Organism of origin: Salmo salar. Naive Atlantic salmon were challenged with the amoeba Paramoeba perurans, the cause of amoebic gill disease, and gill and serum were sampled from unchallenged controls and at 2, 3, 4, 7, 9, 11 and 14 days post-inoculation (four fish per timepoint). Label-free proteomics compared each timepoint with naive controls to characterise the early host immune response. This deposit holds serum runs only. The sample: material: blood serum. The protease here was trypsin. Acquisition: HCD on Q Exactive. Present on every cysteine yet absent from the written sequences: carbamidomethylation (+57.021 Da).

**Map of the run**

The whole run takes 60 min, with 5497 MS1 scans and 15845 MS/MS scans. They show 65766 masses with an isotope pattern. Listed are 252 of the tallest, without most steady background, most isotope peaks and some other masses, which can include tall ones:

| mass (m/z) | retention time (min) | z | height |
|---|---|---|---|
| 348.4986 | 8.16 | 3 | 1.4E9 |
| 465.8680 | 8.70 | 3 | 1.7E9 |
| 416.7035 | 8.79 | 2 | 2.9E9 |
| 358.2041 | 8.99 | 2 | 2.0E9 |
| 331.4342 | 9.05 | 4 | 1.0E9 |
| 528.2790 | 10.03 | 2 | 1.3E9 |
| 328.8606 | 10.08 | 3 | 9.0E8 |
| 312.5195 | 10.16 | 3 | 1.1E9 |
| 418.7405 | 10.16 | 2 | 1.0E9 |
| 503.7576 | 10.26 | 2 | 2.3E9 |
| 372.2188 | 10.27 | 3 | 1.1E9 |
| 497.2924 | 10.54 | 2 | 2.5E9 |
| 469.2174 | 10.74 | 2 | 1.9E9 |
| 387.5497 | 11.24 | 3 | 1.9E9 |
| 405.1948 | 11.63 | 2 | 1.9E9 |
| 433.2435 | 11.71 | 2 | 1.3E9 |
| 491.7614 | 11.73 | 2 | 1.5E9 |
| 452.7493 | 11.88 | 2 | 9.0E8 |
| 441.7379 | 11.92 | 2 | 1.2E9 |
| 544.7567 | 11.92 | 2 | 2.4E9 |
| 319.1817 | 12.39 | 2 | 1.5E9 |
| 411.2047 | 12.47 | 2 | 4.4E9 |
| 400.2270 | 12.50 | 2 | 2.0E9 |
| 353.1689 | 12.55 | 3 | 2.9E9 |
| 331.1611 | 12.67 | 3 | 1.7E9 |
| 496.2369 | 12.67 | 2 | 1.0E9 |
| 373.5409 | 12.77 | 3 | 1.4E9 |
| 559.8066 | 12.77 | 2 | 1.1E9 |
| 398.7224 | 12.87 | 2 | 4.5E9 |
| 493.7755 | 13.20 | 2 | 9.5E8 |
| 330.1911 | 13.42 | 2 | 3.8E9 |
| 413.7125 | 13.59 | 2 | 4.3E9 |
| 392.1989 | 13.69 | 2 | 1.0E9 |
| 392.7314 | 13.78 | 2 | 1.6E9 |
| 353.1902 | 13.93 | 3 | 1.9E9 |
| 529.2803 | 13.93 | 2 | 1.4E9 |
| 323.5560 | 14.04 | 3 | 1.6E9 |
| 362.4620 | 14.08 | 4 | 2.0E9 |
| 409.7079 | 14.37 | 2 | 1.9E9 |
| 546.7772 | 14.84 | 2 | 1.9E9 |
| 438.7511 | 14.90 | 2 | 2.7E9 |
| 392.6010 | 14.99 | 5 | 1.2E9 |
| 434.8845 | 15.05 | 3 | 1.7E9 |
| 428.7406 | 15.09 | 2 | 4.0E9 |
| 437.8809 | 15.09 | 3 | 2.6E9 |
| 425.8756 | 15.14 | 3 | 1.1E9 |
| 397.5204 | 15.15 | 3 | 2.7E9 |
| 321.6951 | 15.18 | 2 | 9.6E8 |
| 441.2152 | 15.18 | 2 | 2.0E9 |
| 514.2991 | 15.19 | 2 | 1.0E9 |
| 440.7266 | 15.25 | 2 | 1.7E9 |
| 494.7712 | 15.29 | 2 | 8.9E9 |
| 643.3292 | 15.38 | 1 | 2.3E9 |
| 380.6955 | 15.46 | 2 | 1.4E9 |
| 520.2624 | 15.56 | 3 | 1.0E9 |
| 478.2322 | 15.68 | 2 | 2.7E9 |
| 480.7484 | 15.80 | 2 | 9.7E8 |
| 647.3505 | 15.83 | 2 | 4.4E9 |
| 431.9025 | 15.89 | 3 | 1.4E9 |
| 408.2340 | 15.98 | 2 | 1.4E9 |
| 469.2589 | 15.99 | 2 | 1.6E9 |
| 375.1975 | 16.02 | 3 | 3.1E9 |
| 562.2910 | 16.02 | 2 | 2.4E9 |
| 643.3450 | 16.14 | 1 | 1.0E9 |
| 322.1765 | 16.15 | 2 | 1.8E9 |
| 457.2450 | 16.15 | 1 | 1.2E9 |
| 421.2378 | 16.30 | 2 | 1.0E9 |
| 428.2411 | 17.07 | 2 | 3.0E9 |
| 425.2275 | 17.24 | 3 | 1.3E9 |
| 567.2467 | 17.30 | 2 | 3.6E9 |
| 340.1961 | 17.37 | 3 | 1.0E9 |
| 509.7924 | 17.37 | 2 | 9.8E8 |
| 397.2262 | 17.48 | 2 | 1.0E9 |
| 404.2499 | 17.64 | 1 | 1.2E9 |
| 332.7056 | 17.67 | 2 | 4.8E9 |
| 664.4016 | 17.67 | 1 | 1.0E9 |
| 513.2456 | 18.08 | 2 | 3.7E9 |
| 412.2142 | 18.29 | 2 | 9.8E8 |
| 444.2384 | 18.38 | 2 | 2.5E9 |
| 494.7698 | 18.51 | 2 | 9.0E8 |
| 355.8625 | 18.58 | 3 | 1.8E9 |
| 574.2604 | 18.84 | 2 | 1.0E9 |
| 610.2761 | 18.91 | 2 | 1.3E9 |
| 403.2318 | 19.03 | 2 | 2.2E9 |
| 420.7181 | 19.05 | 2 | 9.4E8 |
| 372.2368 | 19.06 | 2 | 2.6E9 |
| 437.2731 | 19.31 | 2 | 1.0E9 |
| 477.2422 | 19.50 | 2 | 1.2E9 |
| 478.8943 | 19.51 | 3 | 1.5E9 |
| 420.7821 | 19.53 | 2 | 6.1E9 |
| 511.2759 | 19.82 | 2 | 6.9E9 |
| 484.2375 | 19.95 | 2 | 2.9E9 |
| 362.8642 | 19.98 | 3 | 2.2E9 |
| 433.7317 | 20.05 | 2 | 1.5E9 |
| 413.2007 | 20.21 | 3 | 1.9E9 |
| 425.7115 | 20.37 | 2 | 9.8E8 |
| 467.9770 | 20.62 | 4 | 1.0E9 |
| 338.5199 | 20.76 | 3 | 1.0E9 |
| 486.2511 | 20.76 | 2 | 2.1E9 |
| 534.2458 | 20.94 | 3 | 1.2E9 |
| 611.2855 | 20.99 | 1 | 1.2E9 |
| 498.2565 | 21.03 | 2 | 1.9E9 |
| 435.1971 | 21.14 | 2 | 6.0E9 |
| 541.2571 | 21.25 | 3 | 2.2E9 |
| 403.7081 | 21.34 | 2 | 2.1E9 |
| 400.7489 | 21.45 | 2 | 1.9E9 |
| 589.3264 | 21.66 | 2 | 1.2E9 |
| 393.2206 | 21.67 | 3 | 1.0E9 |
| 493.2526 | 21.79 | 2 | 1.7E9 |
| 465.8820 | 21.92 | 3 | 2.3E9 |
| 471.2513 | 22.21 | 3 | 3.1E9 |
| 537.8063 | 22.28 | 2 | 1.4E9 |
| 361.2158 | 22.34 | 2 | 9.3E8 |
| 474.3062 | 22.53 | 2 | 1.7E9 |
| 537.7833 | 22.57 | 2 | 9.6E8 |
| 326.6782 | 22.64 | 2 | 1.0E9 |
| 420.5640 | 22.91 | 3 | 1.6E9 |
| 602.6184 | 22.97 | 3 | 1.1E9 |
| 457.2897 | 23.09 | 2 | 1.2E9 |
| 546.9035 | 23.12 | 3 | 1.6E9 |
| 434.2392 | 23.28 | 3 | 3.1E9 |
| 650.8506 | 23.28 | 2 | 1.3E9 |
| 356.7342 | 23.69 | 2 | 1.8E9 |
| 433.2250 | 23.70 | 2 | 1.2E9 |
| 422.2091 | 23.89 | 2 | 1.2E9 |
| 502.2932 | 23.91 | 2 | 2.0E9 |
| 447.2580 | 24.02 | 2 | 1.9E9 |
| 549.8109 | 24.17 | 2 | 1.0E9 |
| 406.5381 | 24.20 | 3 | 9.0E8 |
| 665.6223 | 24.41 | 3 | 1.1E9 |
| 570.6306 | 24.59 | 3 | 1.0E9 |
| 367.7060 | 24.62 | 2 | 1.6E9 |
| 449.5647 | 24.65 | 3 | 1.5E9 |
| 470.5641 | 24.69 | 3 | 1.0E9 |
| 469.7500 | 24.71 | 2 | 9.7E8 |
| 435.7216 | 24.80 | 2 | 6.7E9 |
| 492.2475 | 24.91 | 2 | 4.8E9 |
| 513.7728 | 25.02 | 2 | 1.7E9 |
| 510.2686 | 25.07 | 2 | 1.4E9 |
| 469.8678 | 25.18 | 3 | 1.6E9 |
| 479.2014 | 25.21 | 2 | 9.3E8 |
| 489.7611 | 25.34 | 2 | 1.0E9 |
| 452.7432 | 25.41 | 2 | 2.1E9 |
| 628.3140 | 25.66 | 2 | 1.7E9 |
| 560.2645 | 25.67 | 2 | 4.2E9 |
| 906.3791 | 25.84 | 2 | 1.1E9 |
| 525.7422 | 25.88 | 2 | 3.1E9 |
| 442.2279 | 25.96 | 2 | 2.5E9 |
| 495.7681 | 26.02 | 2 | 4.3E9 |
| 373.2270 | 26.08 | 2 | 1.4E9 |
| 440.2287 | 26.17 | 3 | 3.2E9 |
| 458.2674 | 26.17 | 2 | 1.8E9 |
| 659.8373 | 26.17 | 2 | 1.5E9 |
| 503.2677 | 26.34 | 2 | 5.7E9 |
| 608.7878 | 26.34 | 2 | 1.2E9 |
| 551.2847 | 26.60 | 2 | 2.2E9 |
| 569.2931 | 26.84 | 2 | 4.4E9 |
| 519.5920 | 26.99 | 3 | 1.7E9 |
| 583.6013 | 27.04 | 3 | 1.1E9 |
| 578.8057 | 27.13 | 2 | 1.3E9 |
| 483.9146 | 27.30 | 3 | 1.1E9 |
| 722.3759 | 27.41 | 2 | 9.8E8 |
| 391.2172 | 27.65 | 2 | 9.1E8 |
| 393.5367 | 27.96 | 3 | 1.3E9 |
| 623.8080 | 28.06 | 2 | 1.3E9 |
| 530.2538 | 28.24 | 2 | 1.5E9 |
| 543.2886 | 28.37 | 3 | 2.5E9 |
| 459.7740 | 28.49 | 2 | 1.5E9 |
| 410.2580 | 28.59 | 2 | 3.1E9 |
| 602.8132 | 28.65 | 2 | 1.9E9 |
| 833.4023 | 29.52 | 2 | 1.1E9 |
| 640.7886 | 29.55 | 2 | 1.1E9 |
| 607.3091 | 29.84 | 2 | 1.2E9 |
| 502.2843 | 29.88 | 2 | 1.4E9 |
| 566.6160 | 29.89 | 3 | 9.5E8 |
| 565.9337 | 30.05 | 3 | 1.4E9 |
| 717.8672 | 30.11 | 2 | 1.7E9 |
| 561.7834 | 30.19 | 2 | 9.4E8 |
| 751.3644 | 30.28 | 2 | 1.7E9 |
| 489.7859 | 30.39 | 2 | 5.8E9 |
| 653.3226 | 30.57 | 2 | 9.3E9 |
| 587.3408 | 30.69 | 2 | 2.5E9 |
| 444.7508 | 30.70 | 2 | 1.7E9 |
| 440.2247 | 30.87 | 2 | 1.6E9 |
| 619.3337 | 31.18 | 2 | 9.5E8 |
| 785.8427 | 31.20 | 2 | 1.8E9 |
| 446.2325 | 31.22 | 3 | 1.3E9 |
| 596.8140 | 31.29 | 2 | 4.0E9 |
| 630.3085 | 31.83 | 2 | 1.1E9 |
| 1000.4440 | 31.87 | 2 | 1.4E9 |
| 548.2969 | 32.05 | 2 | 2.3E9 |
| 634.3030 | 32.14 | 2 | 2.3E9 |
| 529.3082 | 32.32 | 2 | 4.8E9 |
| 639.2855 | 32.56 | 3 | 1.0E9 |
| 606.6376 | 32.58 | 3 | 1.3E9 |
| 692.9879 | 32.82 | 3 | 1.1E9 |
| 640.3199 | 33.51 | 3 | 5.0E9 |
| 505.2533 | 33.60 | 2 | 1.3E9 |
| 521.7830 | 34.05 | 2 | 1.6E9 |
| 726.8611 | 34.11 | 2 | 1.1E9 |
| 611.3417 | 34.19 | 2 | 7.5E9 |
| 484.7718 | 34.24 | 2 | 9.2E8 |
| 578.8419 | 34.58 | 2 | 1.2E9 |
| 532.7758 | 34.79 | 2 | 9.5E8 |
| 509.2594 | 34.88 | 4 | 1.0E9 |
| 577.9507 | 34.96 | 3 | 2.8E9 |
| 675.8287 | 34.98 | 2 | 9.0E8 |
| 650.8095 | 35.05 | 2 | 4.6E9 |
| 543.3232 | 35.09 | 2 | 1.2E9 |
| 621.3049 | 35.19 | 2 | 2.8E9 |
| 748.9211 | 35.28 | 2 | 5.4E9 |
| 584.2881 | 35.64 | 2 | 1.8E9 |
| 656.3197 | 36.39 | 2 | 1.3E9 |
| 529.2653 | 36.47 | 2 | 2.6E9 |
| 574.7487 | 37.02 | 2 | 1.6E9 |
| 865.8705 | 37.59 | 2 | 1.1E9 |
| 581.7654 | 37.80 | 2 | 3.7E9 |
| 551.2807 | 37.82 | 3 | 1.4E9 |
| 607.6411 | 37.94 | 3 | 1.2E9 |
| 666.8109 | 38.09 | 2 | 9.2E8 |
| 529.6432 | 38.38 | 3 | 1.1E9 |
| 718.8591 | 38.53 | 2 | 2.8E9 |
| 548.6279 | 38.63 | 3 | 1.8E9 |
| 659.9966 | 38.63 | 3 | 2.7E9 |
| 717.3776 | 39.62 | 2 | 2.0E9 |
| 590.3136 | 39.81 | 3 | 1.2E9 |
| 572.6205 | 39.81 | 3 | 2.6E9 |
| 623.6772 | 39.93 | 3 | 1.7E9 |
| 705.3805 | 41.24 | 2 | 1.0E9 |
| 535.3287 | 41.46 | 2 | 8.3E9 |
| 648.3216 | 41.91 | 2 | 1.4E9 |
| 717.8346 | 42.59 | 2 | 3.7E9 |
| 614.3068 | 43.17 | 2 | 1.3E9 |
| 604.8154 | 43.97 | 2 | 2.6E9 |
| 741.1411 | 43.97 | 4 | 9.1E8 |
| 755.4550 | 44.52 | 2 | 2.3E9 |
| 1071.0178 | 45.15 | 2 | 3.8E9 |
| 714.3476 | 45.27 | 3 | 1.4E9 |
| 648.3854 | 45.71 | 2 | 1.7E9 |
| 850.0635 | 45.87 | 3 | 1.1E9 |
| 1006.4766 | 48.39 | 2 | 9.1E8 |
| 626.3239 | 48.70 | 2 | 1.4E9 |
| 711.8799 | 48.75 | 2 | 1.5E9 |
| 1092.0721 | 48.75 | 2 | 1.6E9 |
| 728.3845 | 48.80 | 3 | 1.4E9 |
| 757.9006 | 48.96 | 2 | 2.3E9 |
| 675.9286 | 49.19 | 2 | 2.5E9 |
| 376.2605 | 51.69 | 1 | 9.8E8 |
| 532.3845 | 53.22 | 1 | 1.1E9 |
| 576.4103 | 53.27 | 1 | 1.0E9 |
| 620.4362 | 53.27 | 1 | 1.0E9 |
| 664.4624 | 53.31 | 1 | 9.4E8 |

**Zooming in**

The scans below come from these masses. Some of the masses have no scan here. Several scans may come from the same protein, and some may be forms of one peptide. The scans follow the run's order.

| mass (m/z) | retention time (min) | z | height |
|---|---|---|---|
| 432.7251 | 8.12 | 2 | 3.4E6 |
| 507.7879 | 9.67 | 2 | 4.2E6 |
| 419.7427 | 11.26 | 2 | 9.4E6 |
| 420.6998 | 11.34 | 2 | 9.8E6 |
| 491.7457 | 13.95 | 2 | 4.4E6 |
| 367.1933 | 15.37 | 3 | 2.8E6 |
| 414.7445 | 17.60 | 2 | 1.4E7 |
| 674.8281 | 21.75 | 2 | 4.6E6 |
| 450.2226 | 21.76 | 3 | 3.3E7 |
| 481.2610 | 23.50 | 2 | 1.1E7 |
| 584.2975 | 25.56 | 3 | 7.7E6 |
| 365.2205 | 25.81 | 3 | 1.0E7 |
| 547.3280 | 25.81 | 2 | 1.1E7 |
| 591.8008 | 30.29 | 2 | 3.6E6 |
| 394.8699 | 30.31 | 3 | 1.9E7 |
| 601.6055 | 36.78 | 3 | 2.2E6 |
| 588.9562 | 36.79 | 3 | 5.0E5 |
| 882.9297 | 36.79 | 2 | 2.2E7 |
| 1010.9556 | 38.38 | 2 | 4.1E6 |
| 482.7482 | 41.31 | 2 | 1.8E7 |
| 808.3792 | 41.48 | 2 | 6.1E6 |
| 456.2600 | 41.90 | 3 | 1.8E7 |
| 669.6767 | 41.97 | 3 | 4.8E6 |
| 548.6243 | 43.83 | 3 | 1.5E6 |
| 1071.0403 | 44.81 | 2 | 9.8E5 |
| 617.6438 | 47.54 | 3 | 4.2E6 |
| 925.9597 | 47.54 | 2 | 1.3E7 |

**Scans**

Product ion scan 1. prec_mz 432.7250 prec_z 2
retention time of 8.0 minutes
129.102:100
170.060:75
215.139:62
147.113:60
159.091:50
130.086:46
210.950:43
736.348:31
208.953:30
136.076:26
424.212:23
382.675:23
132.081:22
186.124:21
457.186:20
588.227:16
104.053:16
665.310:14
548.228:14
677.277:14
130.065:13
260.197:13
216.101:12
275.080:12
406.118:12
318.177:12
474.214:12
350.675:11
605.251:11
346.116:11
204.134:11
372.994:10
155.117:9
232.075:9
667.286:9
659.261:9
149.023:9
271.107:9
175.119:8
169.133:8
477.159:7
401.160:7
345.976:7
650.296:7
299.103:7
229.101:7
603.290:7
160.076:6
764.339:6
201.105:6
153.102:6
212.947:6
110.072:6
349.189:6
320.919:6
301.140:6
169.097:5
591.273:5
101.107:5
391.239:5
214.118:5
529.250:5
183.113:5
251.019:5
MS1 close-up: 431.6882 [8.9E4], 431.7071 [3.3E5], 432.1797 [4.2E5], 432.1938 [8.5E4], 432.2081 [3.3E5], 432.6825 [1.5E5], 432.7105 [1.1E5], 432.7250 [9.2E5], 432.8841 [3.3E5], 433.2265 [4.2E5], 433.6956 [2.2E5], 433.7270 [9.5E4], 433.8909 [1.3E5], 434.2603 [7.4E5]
Assignment: KACNMLK
Confidence: 0.99
Source protein: Complement C4-B (LOC106581002, A0A1S3NRS7)
Interpreted peaks: {"y1-H2O": 129.102, "y1": 147.113, "y1-NH3": 130.086, "y6": 736.348, "prec-NH3^2+": 424.212, "b4-NH3": 457.186, "b5-NH3": 588.227, "Imm-M": 104.053, "y5": 665.310, "y2": 260.197, "b4": 474.214, "b5": 605.251, "internal ACN": 346.116, "internal ACNM": 477.159, "a1": 101.107, "y3": 391.239, "b2-NH3": 183.113}

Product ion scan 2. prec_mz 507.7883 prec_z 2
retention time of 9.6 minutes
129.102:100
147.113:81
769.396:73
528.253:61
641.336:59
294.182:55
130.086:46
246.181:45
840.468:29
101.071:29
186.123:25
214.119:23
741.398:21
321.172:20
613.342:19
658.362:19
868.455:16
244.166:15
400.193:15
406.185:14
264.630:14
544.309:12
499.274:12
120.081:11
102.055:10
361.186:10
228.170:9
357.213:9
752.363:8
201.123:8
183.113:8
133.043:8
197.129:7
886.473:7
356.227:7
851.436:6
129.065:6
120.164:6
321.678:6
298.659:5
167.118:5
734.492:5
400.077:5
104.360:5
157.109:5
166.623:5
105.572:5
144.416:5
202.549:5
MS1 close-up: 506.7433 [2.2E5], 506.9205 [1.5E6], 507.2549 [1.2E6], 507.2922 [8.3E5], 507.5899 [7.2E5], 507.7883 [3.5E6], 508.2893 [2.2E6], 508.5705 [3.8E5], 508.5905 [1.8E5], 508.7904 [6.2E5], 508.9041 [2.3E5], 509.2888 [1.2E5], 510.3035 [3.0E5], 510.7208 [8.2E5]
Assignment: RNEQLQVK
Confidence: 0.99
Source protein: Complement C4-B (LOC106581002, A0A1S3NRS7)
Interpreted peaks: {"y1-H2O": 129.102, "y1": 147.113, "b6": 769.396, "b4": 528.253, "b5": 641.336, "y1-NH3": 130.086, "y2": 246.181, "a7": 840.468, "Imm-Q": 101.071, "a6": 741.398, "b5^2+": 321.172, "a5": 613.342, "b7": 868.455, "y4^2+": 244.166, "b3": 400.193, "b4^2+": 264.630, "prec-NH3^2+": 499.274, "Imm-E": 102.055, "y2-H2O": 228.170, "y3-NH3": 357.213, "b6-NH3": 752.363, "y3-H2O": 356.227, "b7-NH3": 851.436}

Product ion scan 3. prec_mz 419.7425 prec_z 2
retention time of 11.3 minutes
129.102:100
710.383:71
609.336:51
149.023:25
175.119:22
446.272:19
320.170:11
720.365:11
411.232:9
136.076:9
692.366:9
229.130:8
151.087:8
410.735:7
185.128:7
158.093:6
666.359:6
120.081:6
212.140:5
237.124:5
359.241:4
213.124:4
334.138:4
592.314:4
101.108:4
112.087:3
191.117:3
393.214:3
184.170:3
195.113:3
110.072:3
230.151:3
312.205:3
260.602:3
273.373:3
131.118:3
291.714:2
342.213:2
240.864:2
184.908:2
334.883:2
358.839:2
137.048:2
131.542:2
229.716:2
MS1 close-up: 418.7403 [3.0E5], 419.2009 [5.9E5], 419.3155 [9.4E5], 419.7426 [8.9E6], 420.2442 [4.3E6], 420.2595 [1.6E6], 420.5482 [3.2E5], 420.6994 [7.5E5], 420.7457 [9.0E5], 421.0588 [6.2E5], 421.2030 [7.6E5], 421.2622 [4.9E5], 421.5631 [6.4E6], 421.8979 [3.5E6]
Assignment: KTYSLAR
Confidence: 0.99
Source protein: Complement C4-B (LOC106581002, A0A1S3NRS7)
Interpreted peaks: {"y6": 710.383, "y5": 609.336, "y1": 175.119, "y4": 446.272, "prec-NH3^2+": 411.232, "Imm-Y": 136.076, "y2-NH3": 229.130, "prec-H2O^2+": 410.735, "internal LA": 185.128, "y1-NH3": 158.093, "b2-H2O": 212.140, "y3": 359.241, "b2-NH3": 213.124, "y5-NH3": 592.314, "a1": 101.108, "Imm-R-NH3": 112.087, "b3": 393.214, "b2": 230.151, "y3-NH3": 342.213}

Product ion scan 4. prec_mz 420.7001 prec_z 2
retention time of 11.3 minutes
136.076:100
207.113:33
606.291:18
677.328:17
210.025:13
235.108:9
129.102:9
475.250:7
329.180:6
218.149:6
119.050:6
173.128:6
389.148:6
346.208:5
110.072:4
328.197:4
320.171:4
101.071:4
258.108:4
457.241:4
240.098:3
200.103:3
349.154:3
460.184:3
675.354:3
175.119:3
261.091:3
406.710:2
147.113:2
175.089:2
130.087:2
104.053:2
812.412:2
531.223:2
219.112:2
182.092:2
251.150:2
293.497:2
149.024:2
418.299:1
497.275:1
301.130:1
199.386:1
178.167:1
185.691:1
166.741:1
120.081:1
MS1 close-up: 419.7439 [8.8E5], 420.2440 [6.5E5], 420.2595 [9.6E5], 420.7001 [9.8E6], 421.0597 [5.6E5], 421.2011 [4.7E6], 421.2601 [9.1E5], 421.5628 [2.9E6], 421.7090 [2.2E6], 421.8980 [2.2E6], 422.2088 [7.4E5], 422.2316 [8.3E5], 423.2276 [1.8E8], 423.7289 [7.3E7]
Assignment: YAMEQAK
Confidence: 0.99
Source protein: Complement C4-B (LOC106581002, A0A1S3NRS7)
Interpreted peaks: {"Imm-Y": 136.076, "a2": 207.113, "y5": 606.291, "y6": 677.328, "b2": 235.108, "y1-H2O": 129.102, "y4": 475.250, "y3-NH3": 329.180, "y2": 218.149, "internal MEQ": 389.148, "y3": 346.208, "y3-H2O": 328.197, "Imm-Q": 101.071, "internal EQ": 258.108, "y4-H2O": 457.241, "internal EQ-H2O": 240.098, "internal QA": 200.103, "internal AMEQ": 460.184, "internal ME": 261.091, "y1": 147.113, "y1-NH3": 130.087, "Imm-M": 104.053}

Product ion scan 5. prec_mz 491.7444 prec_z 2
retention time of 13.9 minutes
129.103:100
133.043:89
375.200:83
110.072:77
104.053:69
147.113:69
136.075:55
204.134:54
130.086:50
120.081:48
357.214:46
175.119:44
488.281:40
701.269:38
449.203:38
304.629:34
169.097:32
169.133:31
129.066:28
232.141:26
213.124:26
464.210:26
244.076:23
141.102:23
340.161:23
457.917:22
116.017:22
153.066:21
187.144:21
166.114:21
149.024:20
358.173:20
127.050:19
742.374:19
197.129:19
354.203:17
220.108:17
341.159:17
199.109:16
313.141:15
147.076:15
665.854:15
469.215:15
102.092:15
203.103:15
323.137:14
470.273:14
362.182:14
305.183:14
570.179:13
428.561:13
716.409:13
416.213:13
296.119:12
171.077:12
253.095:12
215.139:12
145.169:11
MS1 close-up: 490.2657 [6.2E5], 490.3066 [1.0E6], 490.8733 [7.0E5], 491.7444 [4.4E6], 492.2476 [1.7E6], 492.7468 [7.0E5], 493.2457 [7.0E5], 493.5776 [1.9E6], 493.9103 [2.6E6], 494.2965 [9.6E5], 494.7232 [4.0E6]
Assignment: no peptide assigned

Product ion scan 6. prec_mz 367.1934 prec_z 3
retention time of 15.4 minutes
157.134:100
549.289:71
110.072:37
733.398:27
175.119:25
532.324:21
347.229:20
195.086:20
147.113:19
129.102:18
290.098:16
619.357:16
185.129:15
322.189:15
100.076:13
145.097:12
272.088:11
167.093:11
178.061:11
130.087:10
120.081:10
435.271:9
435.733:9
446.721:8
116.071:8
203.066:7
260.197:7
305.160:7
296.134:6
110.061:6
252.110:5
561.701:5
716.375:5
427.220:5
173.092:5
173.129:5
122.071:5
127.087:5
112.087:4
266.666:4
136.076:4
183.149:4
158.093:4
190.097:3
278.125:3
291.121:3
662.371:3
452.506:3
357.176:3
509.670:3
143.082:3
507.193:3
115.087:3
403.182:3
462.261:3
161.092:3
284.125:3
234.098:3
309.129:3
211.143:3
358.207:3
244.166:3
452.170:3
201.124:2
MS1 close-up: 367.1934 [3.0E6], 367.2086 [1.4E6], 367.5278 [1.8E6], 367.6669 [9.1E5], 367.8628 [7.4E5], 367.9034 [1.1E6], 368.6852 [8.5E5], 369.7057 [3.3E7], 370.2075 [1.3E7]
Assignment: ATGHNSPLFR
Confidence: 0.99
Source protein: chitinase (chia.1, A0A1S3P6P2)
Interpreted peaks: {"Imm-H": 110.072, "y6": 733.398, "y1": 175.119, "y4": 532.324, "y5": 619.357, "y2": 322.189, "a2": 145.097, "Imm-F": 120.081, "y3": 435.271, "y7^2+": 435.733, "y2-NH3": 305.160, "internal TGH": 296.134, "y6-NH3": 716.375, "y7-NH3^2+": 427.220, "b2": 173.092, "Imm-R-NH3": 112.087, "y4^2+": 266.666, "y1-NH3": 158.093, "internal TGH-H2O": 278.125, "internal GHN": 309.129}

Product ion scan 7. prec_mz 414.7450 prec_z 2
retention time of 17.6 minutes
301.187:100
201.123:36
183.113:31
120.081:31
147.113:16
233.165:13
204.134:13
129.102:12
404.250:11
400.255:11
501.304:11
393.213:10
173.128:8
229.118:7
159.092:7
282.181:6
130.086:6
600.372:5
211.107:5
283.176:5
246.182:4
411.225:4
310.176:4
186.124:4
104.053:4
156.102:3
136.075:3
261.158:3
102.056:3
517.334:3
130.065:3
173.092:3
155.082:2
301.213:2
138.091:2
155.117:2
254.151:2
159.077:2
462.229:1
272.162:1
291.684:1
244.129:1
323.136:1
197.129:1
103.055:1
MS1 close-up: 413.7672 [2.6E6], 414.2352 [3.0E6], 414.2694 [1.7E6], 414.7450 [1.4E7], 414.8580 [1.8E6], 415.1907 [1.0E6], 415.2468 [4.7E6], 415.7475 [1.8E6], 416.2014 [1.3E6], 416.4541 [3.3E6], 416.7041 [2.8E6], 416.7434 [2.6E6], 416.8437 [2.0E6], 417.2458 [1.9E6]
Assignment: EVVTVPGK
Confidence: 0.99
Source protein: Complement C4-B (LOC106581002, A0A1S3NRS7)
Interpreted peaks: {"y3": 301.187, "a2": 201.123, "y1": 147.113, "y2": 204.134, "y1-H2O": 129.102, "y4": 400.255, "y5": 501.304, "b2": 229.118, "y1-NH3": 130.086, "y6": 600.372, "b2-H2O": 211.107, "y3-H2O": 283.176, "b4-H2O": 411.225, "b3-H2O": 310.176, "y2-H2O": 186.124, "a1": 102.056, "internal PG": 155.082, "internal VPG": 254.151, "y6-H2O^2+": 291.684, "internal VP": 197.129}

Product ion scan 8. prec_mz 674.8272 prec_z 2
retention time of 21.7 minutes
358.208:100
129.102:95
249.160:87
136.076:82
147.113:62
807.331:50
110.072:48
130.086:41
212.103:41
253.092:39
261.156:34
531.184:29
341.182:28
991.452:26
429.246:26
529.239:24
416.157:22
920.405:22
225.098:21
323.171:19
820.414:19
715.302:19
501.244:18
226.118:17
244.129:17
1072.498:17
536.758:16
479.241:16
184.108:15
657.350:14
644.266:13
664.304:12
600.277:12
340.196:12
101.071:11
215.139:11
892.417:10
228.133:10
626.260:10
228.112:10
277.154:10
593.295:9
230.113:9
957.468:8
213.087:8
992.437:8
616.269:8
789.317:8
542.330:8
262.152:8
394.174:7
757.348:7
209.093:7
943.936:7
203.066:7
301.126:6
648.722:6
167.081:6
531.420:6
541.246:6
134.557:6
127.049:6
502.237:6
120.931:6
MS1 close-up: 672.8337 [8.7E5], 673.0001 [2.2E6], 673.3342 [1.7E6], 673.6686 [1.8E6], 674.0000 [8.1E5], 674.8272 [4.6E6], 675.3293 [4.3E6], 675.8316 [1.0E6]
Assignment: YIDHYDIAPNK
Confidence: 0.99
Source protein: Complement C4-B (LOC106581002, A0A1S3NRS7)
Interpreted peaks: {"y3": 358.208, "y1-H2O": 129.102, "a2": 249.160, "Imm-Y": 136.076, "y1": 147.113, "b6": 807.331, "Imm-H": 110.072, "y1-NH3": 130.086, "internal PN": 212.103, "internal DH": 253.092, "y2": 261.156, "internal DHYD": 531.184, "y3-NH3": 341.182, "b8": 991.452, "y4": 429.246, "b4": 529.239, "internal DHY": 416.157, "b7": 920.405, "internal DH-CO": 225.098, "y7": 820.414, "a4": 501.244, "y2-NH3": 244.129, "y9": 1072.498, "y9^2+": 536.758, "y8^2+": 479.241, "internal PN-CO": 184.108, "y6": 657.350, "y3-H2O": 340.196, "a7": 892.417, "b2": 277.154, "y10^2+": 593.295, "y8": 957.468, "b6-H2O": 789.317, "y5": 542.330, "internal HY": 301.126}

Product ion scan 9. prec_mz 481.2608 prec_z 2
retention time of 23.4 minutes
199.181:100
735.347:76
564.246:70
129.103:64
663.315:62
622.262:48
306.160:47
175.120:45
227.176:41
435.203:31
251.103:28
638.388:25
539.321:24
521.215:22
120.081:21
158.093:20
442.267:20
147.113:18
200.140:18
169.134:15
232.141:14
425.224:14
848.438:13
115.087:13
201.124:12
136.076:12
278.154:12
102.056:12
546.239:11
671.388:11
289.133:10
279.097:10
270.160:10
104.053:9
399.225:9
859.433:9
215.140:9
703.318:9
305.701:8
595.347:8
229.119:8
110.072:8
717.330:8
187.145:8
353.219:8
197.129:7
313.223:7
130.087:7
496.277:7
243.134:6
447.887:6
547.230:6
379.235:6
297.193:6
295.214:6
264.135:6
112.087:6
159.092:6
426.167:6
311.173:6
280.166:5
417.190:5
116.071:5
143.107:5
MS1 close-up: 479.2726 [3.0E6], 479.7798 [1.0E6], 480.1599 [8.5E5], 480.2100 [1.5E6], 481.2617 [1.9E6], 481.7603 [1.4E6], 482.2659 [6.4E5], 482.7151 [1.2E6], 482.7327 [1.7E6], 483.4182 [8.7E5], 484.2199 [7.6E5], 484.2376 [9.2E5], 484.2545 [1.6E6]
Assignment: LLLTCEGR
Confidence: 0.99
Source protein: Galectin-3-binding protein (LG3BP, B5X3W8)
Interpreted peaks: {"a2": 199.181, "y6": 735.347, "y5": 622.262, "y1": 175.120, "b2": 227.176, "y4": 521.215, "y1-NH3": 158.093, "y2": 232.141, "y7": 848.438, "Imm-E": 102.056, "y6-H2O": 717.330, "Imm-R-NH3": 112.087}

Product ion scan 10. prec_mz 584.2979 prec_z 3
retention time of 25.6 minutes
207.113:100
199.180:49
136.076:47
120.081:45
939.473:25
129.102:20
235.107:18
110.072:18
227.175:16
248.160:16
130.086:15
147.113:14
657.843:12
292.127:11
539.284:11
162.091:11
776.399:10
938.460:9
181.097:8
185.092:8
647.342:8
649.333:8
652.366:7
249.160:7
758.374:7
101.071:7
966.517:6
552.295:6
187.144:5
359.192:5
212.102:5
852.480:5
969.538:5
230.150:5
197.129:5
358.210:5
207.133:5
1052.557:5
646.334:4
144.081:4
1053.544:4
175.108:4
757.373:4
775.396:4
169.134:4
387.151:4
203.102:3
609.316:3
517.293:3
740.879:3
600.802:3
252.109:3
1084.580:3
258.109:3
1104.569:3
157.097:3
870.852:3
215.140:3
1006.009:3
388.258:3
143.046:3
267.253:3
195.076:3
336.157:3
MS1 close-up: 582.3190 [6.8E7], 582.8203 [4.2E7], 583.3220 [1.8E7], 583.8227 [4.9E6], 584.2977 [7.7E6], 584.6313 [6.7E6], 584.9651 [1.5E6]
Assignment: SFTTPNHNSLIYQTK
Confidence: 0.99
Source protein: Galectin-3-binding protein (LG3BP, B5X3W8)
Interpreted peaks: {"a2": 207.113, "internal LI-CO": 199.180, "Imm-Y": 136.076, "Imm-F": 120.081, "y1-H2O": 129.102, "b2": 235.107, "Imm-H": 110.072, "internal LI": 227.175, "y2": 248.160, "y1-NH3": 130.086, "y1": 147.113, "y11^2+": 657.843, "internal YQ": 292.127, "y4": 539.284, "internal TT-H2O": 185.092, "y11-NH3^2+": 649.333, "y5": 652.366, "Imm-Q": 101.071, "y8": 966.517, "y9^2+": 552.295, "y3-NH3": 359.192, "internal PN": 212.102, "y7": 852.480, "y2-H2O": 230.150, "y3-H2O": 358.210, "internal TT-CO": 175.108, "internal TT": 203.102, "y10^2+": 609.316, "y10-NH3^2+": 600.802, "internal NH": 252.109, "b3": 336.157}

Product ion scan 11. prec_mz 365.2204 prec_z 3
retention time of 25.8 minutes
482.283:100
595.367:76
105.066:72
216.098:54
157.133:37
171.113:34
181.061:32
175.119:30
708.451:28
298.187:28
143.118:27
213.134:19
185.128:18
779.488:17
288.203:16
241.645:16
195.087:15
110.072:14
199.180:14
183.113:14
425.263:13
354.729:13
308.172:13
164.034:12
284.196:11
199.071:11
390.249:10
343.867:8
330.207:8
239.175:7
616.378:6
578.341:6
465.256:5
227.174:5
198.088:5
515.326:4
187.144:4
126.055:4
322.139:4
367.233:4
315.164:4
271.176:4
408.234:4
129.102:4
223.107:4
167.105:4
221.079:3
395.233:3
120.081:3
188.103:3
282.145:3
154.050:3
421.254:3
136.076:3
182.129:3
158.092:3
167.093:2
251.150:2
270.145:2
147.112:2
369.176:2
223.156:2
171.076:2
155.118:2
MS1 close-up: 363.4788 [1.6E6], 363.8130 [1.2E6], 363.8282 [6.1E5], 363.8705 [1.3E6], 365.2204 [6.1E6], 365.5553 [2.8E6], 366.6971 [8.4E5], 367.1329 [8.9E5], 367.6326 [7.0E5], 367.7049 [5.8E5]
Assignment: SQVALLGHIR
Confidence: 0.99
Source protein: Galectin-3-binding protein (LG3BP, B5X3W8)
Interpreted peaks: {"y4": 482.283, "y5": 595.367, "b2": 216.098, "internal AL-CO": 157.133, "internal VA": 171.113, "y1": 175.119, "y6": 708.451, "y5^2+": 298.187, "internal VA-CO": 143.118, "y3^2+": 213.134, "internal AL": 185.128, "y7": 779.488, "y2": 288.203, "y4^2+": 241.645, "internal GH": 195.087, "Imm-H": 110.072, "internal LL-CO": 199.180, "y3": 425.263, "y6^2+": 354.729, "internal LGH": 308.172, "internal VAL": 284.196, "b2-NH3": 199.071, "y7^2+": 390.249, "y5-NH3": 578.341, "y4-NH3": 465.256, "internal LL": 227.174, "b2-H2O": 198.088, "b3": 315.164, "y2-NH3": 271.176, "y3-NH3": 408.234, "a2": 188.103, "internal LLGH": 421.254, "y1-NH3": 158.092, "internal GH-CO": 167.093, "internal HI": 251.150, "b4-NH3": 369.176, "internal HI-CO": 223.156}

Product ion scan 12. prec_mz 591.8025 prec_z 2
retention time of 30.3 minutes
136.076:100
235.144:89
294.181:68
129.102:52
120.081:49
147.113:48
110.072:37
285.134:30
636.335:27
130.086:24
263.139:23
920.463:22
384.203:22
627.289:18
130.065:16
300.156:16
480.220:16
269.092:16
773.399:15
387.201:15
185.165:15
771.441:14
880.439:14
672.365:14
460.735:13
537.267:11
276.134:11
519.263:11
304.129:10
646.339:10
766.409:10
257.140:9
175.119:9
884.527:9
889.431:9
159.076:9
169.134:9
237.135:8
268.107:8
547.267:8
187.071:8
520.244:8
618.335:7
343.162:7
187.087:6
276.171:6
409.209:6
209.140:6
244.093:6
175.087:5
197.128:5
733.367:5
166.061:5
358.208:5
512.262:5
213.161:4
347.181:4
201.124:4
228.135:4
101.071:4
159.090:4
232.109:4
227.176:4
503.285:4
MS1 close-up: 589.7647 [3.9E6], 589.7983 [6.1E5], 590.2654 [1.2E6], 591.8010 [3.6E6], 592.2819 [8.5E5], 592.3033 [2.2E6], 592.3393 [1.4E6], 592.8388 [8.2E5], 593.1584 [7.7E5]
Assignment: YVFHVQDFK
Confidence: 0.99
Source protein: Galectin-3-binding protein (LG3BP, B5X3W8)
Interpreted peaks: {"Imm-Y": 136.076, "a2": 235.144, "y2": 294.181, "y1-H2O": 129.102, "Imm-F": 120.081, "y1": 147.113, "Imm-H": 110.072, "internal FH": 285.134, "y5": 636.335, "y1-NH3": 130.086, "b2": 263.139, "y7": 920.463, "internal VFH": 384.203, "internal HVQD": 480.220, "y6": 773.399, "y6^2+": 387.201, "y7^2+": 460.735, "y4": 537.267, "b5": 646.339, "internal FH-CO": 257.140, "internal HV": 237.135, "b4": 547.267, "y4-NH3": 520.244, "internal VQD": 343.162, "y2-H2O": 276.171, "y3": 409.209, "internal HV-CO": 209.140, "internal QD": 244.093, "internal FHVQ": 512.262, "internal VQ": 228.135, "Imm-Q": 101.071}
Probable second peptide in the scan: ADILVSVQGGPK (2+), giving b2 187.071, b3 300.156, y4 358.208, y7 672.365, y8 771.441, y9 884.527

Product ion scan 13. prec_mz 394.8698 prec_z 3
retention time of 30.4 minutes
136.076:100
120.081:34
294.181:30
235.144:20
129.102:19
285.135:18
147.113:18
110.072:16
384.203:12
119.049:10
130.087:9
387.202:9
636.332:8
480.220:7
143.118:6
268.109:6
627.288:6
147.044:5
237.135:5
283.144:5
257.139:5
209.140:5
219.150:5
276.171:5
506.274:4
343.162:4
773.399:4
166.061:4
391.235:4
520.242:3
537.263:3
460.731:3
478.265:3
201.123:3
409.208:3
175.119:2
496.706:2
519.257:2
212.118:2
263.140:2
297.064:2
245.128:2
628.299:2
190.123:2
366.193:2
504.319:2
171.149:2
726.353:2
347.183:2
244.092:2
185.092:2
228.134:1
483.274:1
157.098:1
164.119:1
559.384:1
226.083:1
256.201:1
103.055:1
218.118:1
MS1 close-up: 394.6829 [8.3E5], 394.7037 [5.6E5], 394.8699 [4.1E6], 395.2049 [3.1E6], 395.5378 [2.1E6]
The same neutral mass as scan 12, in a different charge state and at about the same time. Shared peaks include scan 12's y1, y2, y3, y4, y5, y6, y6^2+ and y7^2+.
Assignment: YVFHVQDFK
Confidence: 0.99
Source protein: Galectin-3-binding protein (LG3BP, B5X3W8)
Interpreted peaks: {"Imm-Y": 136.076, "Imm-F": 120.081, "y2": 294.181, "a2": 235.144, "y1-H2O": 129.102, "internal FH": 285.135, "y1": 147.113, "Imm-H": 110.072, "internal VFH": 384.203, "y1-NH3": 130.087, "y6^2+": 387.202, "y5": 636.332, "internal HVQD": 480.220, "internal HV": 237.135, "internal FH-CO": 257.139, "internal HV-CO": 209.140, "y2-H2O": 276.171, "internal VQD": 343.162, "y6": 773.399, "y4-NH3": 520.242, "y4": 537.263, "y7^2+": 460.731, "y3": 409.208, "y4-H2O": 519.257, "b2": 263.140, "b2-H2O": 245.128, "internal QD": 244.092, "internal VQ": 228.134, "internal VFHV": 483.274}

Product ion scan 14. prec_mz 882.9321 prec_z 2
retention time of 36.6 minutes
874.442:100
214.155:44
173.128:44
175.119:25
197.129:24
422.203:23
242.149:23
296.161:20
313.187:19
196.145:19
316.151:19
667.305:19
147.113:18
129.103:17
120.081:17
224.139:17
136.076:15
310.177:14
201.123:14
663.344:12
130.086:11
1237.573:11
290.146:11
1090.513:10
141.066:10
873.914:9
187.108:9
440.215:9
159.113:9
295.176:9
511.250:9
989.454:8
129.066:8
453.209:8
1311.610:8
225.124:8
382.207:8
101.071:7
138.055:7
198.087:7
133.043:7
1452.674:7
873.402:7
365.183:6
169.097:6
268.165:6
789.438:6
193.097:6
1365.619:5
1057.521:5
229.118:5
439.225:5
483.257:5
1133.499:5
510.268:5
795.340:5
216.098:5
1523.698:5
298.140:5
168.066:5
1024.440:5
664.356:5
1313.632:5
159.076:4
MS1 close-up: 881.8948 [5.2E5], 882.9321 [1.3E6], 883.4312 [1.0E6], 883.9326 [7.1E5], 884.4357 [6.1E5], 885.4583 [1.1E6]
Assignment: QLASGAFTDPNPLYDR
Confidence: 0.99
Source protein: Complement C4-B (LOC106581002, A0A1S3NRS7)
Interpreted peaks: {"y7": 874.442, "a2": 214.155, "y1": 175.119, "b2": 242.149, "b3-NH3": 296.161, "b3": 313.187, "Imm-F": 120.081, "b2-H2O": 224.139, "Imm-Y": 136.076, "y5": 663.344, "y10": 1237.573, "y2": 290.146, "y9": 1090.513, "internal AS-H2O": 141.066, "prec-H2O^2+": 873.914, "b5-NH3": 440.215, "b3-H2O": 295.176, "b6-NH3": 511.250, "y8": 989.454, "internal GA": 129.066, "y3": 453.209, "b2-NH3": 225.124, "b4-H2O": 382.207, "a1": 101.071, "internal ASG-H2O": 198.087, "y13": 1452.674, "b9-H2O": 873.402, "y12": 1365.619, "b5-H2O": 439.225, "b6-H2O": 510.268, "internal ASG": 216.098, "y14": 1523.698, "internal AS": 159.076}

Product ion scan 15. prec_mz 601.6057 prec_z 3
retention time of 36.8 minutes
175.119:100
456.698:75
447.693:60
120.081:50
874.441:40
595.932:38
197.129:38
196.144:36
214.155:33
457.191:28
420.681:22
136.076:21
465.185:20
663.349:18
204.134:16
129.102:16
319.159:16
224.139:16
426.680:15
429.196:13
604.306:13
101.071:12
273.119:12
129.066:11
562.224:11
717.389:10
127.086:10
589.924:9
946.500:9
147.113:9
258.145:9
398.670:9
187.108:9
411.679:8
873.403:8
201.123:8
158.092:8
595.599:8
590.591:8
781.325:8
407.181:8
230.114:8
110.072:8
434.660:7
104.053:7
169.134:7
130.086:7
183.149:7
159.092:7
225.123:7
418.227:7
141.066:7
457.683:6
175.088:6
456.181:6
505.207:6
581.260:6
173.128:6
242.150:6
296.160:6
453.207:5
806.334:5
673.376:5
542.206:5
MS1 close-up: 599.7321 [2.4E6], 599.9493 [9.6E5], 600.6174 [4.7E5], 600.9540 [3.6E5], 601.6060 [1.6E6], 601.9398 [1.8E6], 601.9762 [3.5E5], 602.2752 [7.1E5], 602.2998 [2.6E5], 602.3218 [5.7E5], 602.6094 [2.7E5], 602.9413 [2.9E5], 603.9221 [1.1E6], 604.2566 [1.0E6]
Assignment: QLASGAFTDPNPLYDR plus a calcium ion in place of two protons (+37.947 Da), site not determined
Confidence: 0.40
Source protein: Complement C4-B (LOC106581002, A0A1S3NRS7), if the peptide is right
Interpreted peaks: {"y1": 175.119, "Imm-F": 120.081, "y7": 874.441, "prec-NH3^3+": 595.932, "a2": 214.155, "Imm-Y": 136.076, "y5": 663.349, "b2-H2O": 224.139, "a1": 101.071, "y2-NH3": 273.119, "y1-NH3": 158.092, "prec-H2O^3+": 595.599, "y14^2+": 781.325, "b2-NH3": 225.123, "y8-H2O^2+": 505.207, "b2": 242.150, "b3-NH3": 296.160, "y3": 453.207}

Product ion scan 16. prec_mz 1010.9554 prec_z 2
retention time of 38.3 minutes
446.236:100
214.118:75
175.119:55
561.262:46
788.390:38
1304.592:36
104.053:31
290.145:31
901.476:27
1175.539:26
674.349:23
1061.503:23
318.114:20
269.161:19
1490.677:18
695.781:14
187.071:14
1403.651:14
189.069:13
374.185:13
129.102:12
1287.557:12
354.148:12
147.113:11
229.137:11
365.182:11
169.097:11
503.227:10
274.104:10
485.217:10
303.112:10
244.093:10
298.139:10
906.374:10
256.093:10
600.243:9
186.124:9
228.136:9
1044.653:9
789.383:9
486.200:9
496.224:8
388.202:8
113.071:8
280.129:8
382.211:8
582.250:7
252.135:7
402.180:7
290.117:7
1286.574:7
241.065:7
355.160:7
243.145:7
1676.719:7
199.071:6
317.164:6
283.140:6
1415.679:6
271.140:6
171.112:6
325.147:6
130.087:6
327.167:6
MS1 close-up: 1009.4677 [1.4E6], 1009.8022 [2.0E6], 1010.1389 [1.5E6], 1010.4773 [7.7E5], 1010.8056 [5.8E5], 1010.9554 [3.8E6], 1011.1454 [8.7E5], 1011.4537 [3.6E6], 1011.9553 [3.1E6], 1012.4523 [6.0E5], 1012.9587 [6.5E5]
Assignment: GGVMGESVENCLNLDGVDR
Confidence: 0.99
Source protein: Complement C4-B (LOC106581002, A0A1S3NRS7)
Interpreted peaks: {"y4": 446.236, "b3": 214.118, "y1": 175.119, "y5": 561.262, "y7": 788.390, "y11": 1304.592, "Imm-M": 104.053, "y2": 290.145, "y8": 901.476, "y10": 1175.539, "y6": 674.349, "y9": 1061.503, "internal MGE": 318.114, "y13": 1490.677, "internal GE": 187.071, "y12": 1403.651, "internal MG": 189.069, "a5": 374.185, "y11-NH3": 1287.557, "internal GES": 274.104, "internal EN": 244.093, "internal GES-H2O": 256.093, "b7-H2O": 600.243, "a3": 186.124, "internal LN": 228.136, "b5": 402.180, "y11-H2O": 1286.574}

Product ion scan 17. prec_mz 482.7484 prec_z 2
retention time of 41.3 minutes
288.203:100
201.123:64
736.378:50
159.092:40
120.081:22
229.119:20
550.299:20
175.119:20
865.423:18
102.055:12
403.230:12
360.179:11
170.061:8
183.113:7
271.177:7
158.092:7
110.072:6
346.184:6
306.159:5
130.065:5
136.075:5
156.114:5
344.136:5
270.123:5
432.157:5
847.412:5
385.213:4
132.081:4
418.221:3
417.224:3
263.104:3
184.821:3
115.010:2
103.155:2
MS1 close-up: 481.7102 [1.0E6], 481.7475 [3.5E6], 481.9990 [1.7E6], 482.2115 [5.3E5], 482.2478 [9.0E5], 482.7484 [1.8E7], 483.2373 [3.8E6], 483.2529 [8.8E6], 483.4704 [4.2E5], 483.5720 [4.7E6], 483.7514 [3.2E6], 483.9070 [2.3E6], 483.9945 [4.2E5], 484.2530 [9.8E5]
Assignment: VEWFDLR
Confidence: 0.99
Source protein: Complement C4-B (LOC106581002, A0A1S3NRS7)
Interpreted peaks: {"y2": 288.203, "a2": 201.123, "y5": 736.378, "Imm-W": 159.092, "Imm-F": 120.081, "b2": 229.119, "y4": 550.299, "y1": 175.119, "y6": 865.423, "Imm-E": 102.055, "y3": 403.230, "y5-NH3^2+": 360.179, "y2-NH3": 271.177, "y1-NH3": 158.092, "y6-H2O": 847.412, "internal FD": 263.104}

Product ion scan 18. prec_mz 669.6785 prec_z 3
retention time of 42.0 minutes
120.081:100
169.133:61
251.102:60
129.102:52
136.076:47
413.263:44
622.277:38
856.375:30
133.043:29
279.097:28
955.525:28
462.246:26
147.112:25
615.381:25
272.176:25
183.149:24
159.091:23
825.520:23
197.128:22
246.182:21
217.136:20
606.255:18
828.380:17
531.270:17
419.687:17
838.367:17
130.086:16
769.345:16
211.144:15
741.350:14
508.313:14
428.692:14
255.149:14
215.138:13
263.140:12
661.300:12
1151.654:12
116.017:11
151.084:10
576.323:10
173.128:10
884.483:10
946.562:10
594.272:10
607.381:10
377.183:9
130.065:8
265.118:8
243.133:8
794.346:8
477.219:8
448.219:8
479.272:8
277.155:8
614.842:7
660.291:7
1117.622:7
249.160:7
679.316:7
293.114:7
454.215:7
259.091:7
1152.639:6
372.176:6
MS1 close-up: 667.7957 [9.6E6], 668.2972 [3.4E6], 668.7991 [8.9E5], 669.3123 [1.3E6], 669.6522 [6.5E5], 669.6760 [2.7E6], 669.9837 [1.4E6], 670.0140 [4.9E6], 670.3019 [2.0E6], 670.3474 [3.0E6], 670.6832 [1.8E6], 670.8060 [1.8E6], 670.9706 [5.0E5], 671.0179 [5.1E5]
Assignment: RSFACFSPVANYVYVVK
Confidence: 0.99
Source protein: Complement C4-B (LOC106581002, A0A1S3NRS7)
Interpreted peaks: {"Imm-F": 120.081, "y1-H2O": 129.102, "Imm-Y": 136.076, "b5": 622.277, "b7": 856.375, "Imm-C(cam)": 133.043, "y8": 955.525, "b4": 462.246, "y1": 147.112, "y2": 246.182, "a7": 828.380, "b7-H2O^2+": 419.687, "b7-H2O": 838.367, "y1-NH3": 130.086, "b6": 769.345, "b13-H2O^2+": 741.350, "y4": 508.313, "b7^2+": 428.692, "y10": 1151.654, "y10^2+": 576.323, "y3^2+": 173.128, "y7": 884.483, "y5": 607.381, "internal NYV": 377.183, "b8^2+": 477.219, "internal VANY": 448.219}

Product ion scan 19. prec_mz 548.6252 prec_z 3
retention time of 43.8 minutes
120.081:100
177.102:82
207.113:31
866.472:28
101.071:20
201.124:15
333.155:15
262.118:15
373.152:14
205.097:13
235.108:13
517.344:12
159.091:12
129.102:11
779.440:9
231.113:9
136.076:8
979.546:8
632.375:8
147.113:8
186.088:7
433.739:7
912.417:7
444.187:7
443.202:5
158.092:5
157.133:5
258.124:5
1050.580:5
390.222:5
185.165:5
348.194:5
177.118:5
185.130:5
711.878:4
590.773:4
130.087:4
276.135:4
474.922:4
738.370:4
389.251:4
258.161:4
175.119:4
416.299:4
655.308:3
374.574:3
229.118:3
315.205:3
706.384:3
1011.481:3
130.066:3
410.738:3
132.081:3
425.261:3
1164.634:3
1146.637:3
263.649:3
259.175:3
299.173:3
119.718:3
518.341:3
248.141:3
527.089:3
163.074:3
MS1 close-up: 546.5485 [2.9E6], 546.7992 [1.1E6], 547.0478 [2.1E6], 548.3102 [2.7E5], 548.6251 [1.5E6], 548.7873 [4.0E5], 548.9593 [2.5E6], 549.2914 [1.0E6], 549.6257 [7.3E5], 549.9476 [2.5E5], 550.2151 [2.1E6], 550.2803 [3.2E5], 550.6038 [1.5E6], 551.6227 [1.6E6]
Assignment: GFQFNALSFDTLRK
Confidence: 0.99
Source protein: Galectin-3-binding protein (LG3BP, B5X3W8)
Interpreted peaks: {"Imm-F": 120.081, "a2": 177.102, "y7": 866.472, "Imm-Q": 101.071, "internal LS": 201.124, "b3": 333.155, "internal FN": 262.118, "b2": 205.097, "y4": 517.344, "y1-H2O": 129.102, "y6": 779.440, "y8": 979.546, "y5": 632.375, "y1": 147.113, "internal NA": 186.088, "y7^2+": 433.739, "internal NA-CO": 158.092, "internal AL-CO": 157.133, "y6^2+": 390.222, "internal AL": 185.130, "y12-NH3^2+": 711.878, "y1-NH3": 130.087, "internal FQ": 276.135, "y3": 416.299, "y10": 1164.634, "y4^2+": 259.175, "internal NAL": 299.173, "internal FQ-CO": 248.141}
Probable second peptide in the scan: SFLVWVNEEDHLR (3+), giving y1 175.119, b2 235.108, b3 348.194, y3 425.261, y7 912.417, y8 1011.481

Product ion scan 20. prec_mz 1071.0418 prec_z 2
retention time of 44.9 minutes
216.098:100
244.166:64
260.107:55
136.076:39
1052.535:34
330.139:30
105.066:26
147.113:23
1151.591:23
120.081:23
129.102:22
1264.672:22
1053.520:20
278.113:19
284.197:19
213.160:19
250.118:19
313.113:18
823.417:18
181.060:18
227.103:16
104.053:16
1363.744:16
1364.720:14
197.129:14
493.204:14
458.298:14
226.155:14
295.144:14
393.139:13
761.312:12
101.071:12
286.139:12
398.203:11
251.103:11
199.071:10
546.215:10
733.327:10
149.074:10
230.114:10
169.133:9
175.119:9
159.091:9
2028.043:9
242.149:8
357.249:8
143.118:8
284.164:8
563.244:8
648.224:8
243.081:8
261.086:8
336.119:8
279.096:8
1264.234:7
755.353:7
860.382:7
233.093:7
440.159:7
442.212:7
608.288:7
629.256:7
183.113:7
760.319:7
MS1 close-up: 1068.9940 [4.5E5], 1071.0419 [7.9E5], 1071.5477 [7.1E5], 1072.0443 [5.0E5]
Assignment: SQNYDGIVLVTQSYDTLPK
Confidence: 0.99
Source protein: Aminopeptidase W07G4.4 (LOC106580446, A0A1S3NP26)
Interpreted peaks: {"b2": 216.098, "y2": 244.166, "Imm-Y": 136.076, "y9": 1052.535, "b3": 330.139, "y1": 147.113, "y10": 1151.591, "y1-H2O": 129.102, "y11": 1264.672, "internal NY": 278.113, "internal IV": 213.160, "internal NY-CO": 250.118, "b3-NH3": 313.113, "y7": 823.417, "y12": 1363.744, "b4": 493.204, "y4": 458.298, "y2-H2O": 226.155, "internal NYD": 393.139, "b7-NH3": 761.312, "Imm-Q": 101.071, "internal DGI": 286.139, "internal SY": 251.103, "b2-NH3": 199.071, "internal TQ": 230.114, "y3": 357.249, "b6-NH3": 648.224, "internal YDG": 336.119, "internal YD": 279.096, "b8-NH3": 860.382, "internal SY-H2O": 233.093, "b7-H2O": 760.319}

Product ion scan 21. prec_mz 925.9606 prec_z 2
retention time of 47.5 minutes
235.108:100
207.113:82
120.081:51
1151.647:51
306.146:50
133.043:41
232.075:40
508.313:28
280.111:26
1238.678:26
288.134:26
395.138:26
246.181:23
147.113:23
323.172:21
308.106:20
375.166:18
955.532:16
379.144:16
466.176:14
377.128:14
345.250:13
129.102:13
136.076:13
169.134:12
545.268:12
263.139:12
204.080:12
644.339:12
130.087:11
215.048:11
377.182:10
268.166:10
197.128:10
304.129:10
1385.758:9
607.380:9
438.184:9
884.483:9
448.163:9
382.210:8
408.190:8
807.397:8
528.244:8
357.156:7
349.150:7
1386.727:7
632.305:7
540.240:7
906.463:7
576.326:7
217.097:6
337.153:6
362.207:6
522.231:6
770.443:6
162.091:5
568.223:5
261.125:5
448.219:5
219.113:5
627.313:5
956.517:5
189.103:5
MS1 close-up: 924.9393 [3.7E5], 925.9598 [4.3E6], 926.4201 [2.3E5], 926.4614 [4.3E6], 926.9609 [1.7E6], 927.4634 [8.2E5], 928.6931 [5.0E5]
Against scan 18, the neutral mass is about 156.11 Da lighter. Shared peaks include scan 18's y1, y2, y4, y5, y7, y8, y10 and y10^2+. Moved by the same mass: scan 18's b4 to 306.146 (b3 here), b5 to 466.176 (b4 here).
Assignment: SFACFSPVANYVYVVK
Confidence: 0.99
Source protein: Complement C4-B (LOC106581002, A0A1S3NRS7)
Interpreted peaks: {"b2": 235.108, "a2": 207.113, "Imm-F": 120.081, "y10": 1151.647, "b3": 306.146, "Imm-C(cam)": 133.043, "internal AC": 232.075, "y4": 508.313, "internal CF-CO": 280.111, "y11": 1238.678, "b3-H2O": 288.134, "internal CFS": 395.138, "y2": 246.181, "y1": 147.113, "internal CF": 308.106, "y8": 955.532, "internal FAC": 379.144, "b4": 466.176, "internal CFS-H2O": 377.128, "y3": 345.250, "y1-H2O": 129.102, "Imm-Y": 136.076, "internal PV-CO": 169.134, "internal PVANY": 545.268, "internal YV": 263.139, "internal AC-CO": 204.080, "internal PVANYV": 644.339, "y1-NH3": 130.087, "internal NYV": 377.182, "internal PVA": 268.166, "internal PV": 197.128, "y12": 1385.758, "y5": 607.380, "a4": 438.184, "y7": 884.483, "b4-H2O": 448.163, "internal PVAN": 382.210, "internal ANY": 349.150, "y10^2+": 576.326, "b2-H2O": 217.097, "internal VYV": 362.207, "y6": 770.443, "internal VANY": 448.219, "internal FA": 219.113}

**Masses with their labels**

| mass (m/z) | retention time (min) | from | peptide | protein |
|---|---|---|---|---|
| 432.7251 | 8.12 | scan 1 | KACNMLK | Complement C4-B (A0A1S3NRS7) |
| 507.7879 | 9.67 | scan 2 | RNEQLQVK | Complement C4-B (A0A1S3NRS7) |
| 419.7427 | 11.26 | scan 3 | KTYSLAR | Complement C4-B (A0A1S3NRS7) |
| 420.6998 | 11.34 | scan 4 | YAMEQAK | Complement C4-B (A0A1S3NRS7) |
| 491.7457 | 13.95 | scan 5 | not assigned | - |
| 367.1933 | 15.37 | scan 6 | ATGHNSPLFR | chia.1 |
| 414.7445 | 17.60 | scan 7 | EVVTVPGK | Complement C4-B (A0A1S3NRS7) |
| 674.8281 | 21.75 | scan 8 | YIDHYDIAPNK | Complement C4-B (A0A1S3NRS7) |
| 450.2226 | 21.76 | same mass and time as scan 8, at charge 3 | YIDHYDIAPNK | Complement C4-B (A0A1S3NRS7) |
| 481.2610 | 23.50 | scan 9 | LLLTCEGR | LG3BP |
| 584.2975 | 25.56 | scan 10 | SFTTPNHNSLIYQTK | LG3BP |
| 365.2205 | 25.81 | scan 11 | SQVALLGHIR | LG3BP |
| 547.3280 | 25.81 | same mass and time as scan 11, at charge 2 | SQVALLGHIR | LG3BP |
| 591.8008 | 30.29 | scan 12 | YVFHVQDFK | LG3BP |
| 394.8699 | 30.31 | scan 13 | YVFHVQDFK | LG3BP |
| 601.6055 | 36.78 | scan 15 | QLASGAFTDPNPLYDR, carrying a calcium ion in place of two protons (+37.947 Da) at an undetermined site (only a guess) | Complement C4-B (A0A1S3NRS7), if the peptide is right |
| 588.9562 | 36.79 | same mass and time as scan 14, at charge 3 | QLASGAFTDPNPLYDR | Complement C4-B (A0A1S3NRS7) |
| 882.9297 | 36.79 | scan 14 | QLASGAFTDPNPLYDR | Complement C4-B (A0A1S3NRS7) |
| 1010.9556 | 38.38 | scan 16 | GGVMGESVENCLNLDGVDR | Complement C4-B (A0A1S3NRS7) |
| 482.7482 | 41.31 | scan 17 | VEWFDLR | Complement C4-B (A0A1S3NRS7) |
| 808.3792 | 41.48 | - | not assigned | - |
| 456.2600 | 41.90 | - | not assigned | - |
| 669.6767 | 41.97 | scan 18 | RSFACFSPVANYVYVVK | Complement C4-B (A0A1S3NRS7) |
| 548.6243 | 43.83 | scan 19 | GFQFNALSFDTLRK | LG3BP |
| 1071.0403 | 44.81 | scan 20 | SQNYDGIVLVTQSYDTLPK | Aminopeptidase W07G4.4 (A0A1S3NP26) |
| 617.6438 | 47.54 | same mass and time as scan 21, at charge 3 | SFACFSPVANYVYVVK | Complement C4-B (A0A1S3NRS7) |
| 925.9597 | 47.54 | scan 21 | SFACFSPVANYVYVVK | Complement C4-B (A0A1S3NRS7) |

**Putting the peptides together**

- Scans 1, 2, 3, 4, 7, 8, 14, 16, 17, 18 and 21: 11 peptides of Complement C4-B (LOC106581002, A0A1S3NRS7). These scans cover residues 743-749, 840-847, 881-888, 973-991, 1100-1115, 1155-1161, 1415-1421, 1482-1492, 1583-1599 and 1697-1703 of its 1716 residues. Scan 15 may belong here too.
- Scans 9, 10, 11, 12, 13 and 19: 5 peptides of Galectin-3-binding protein (LG3BP, B5X3W8). These scans cover residues 368-377, 410-423, 484-498 and 547-563 of its 597 residues.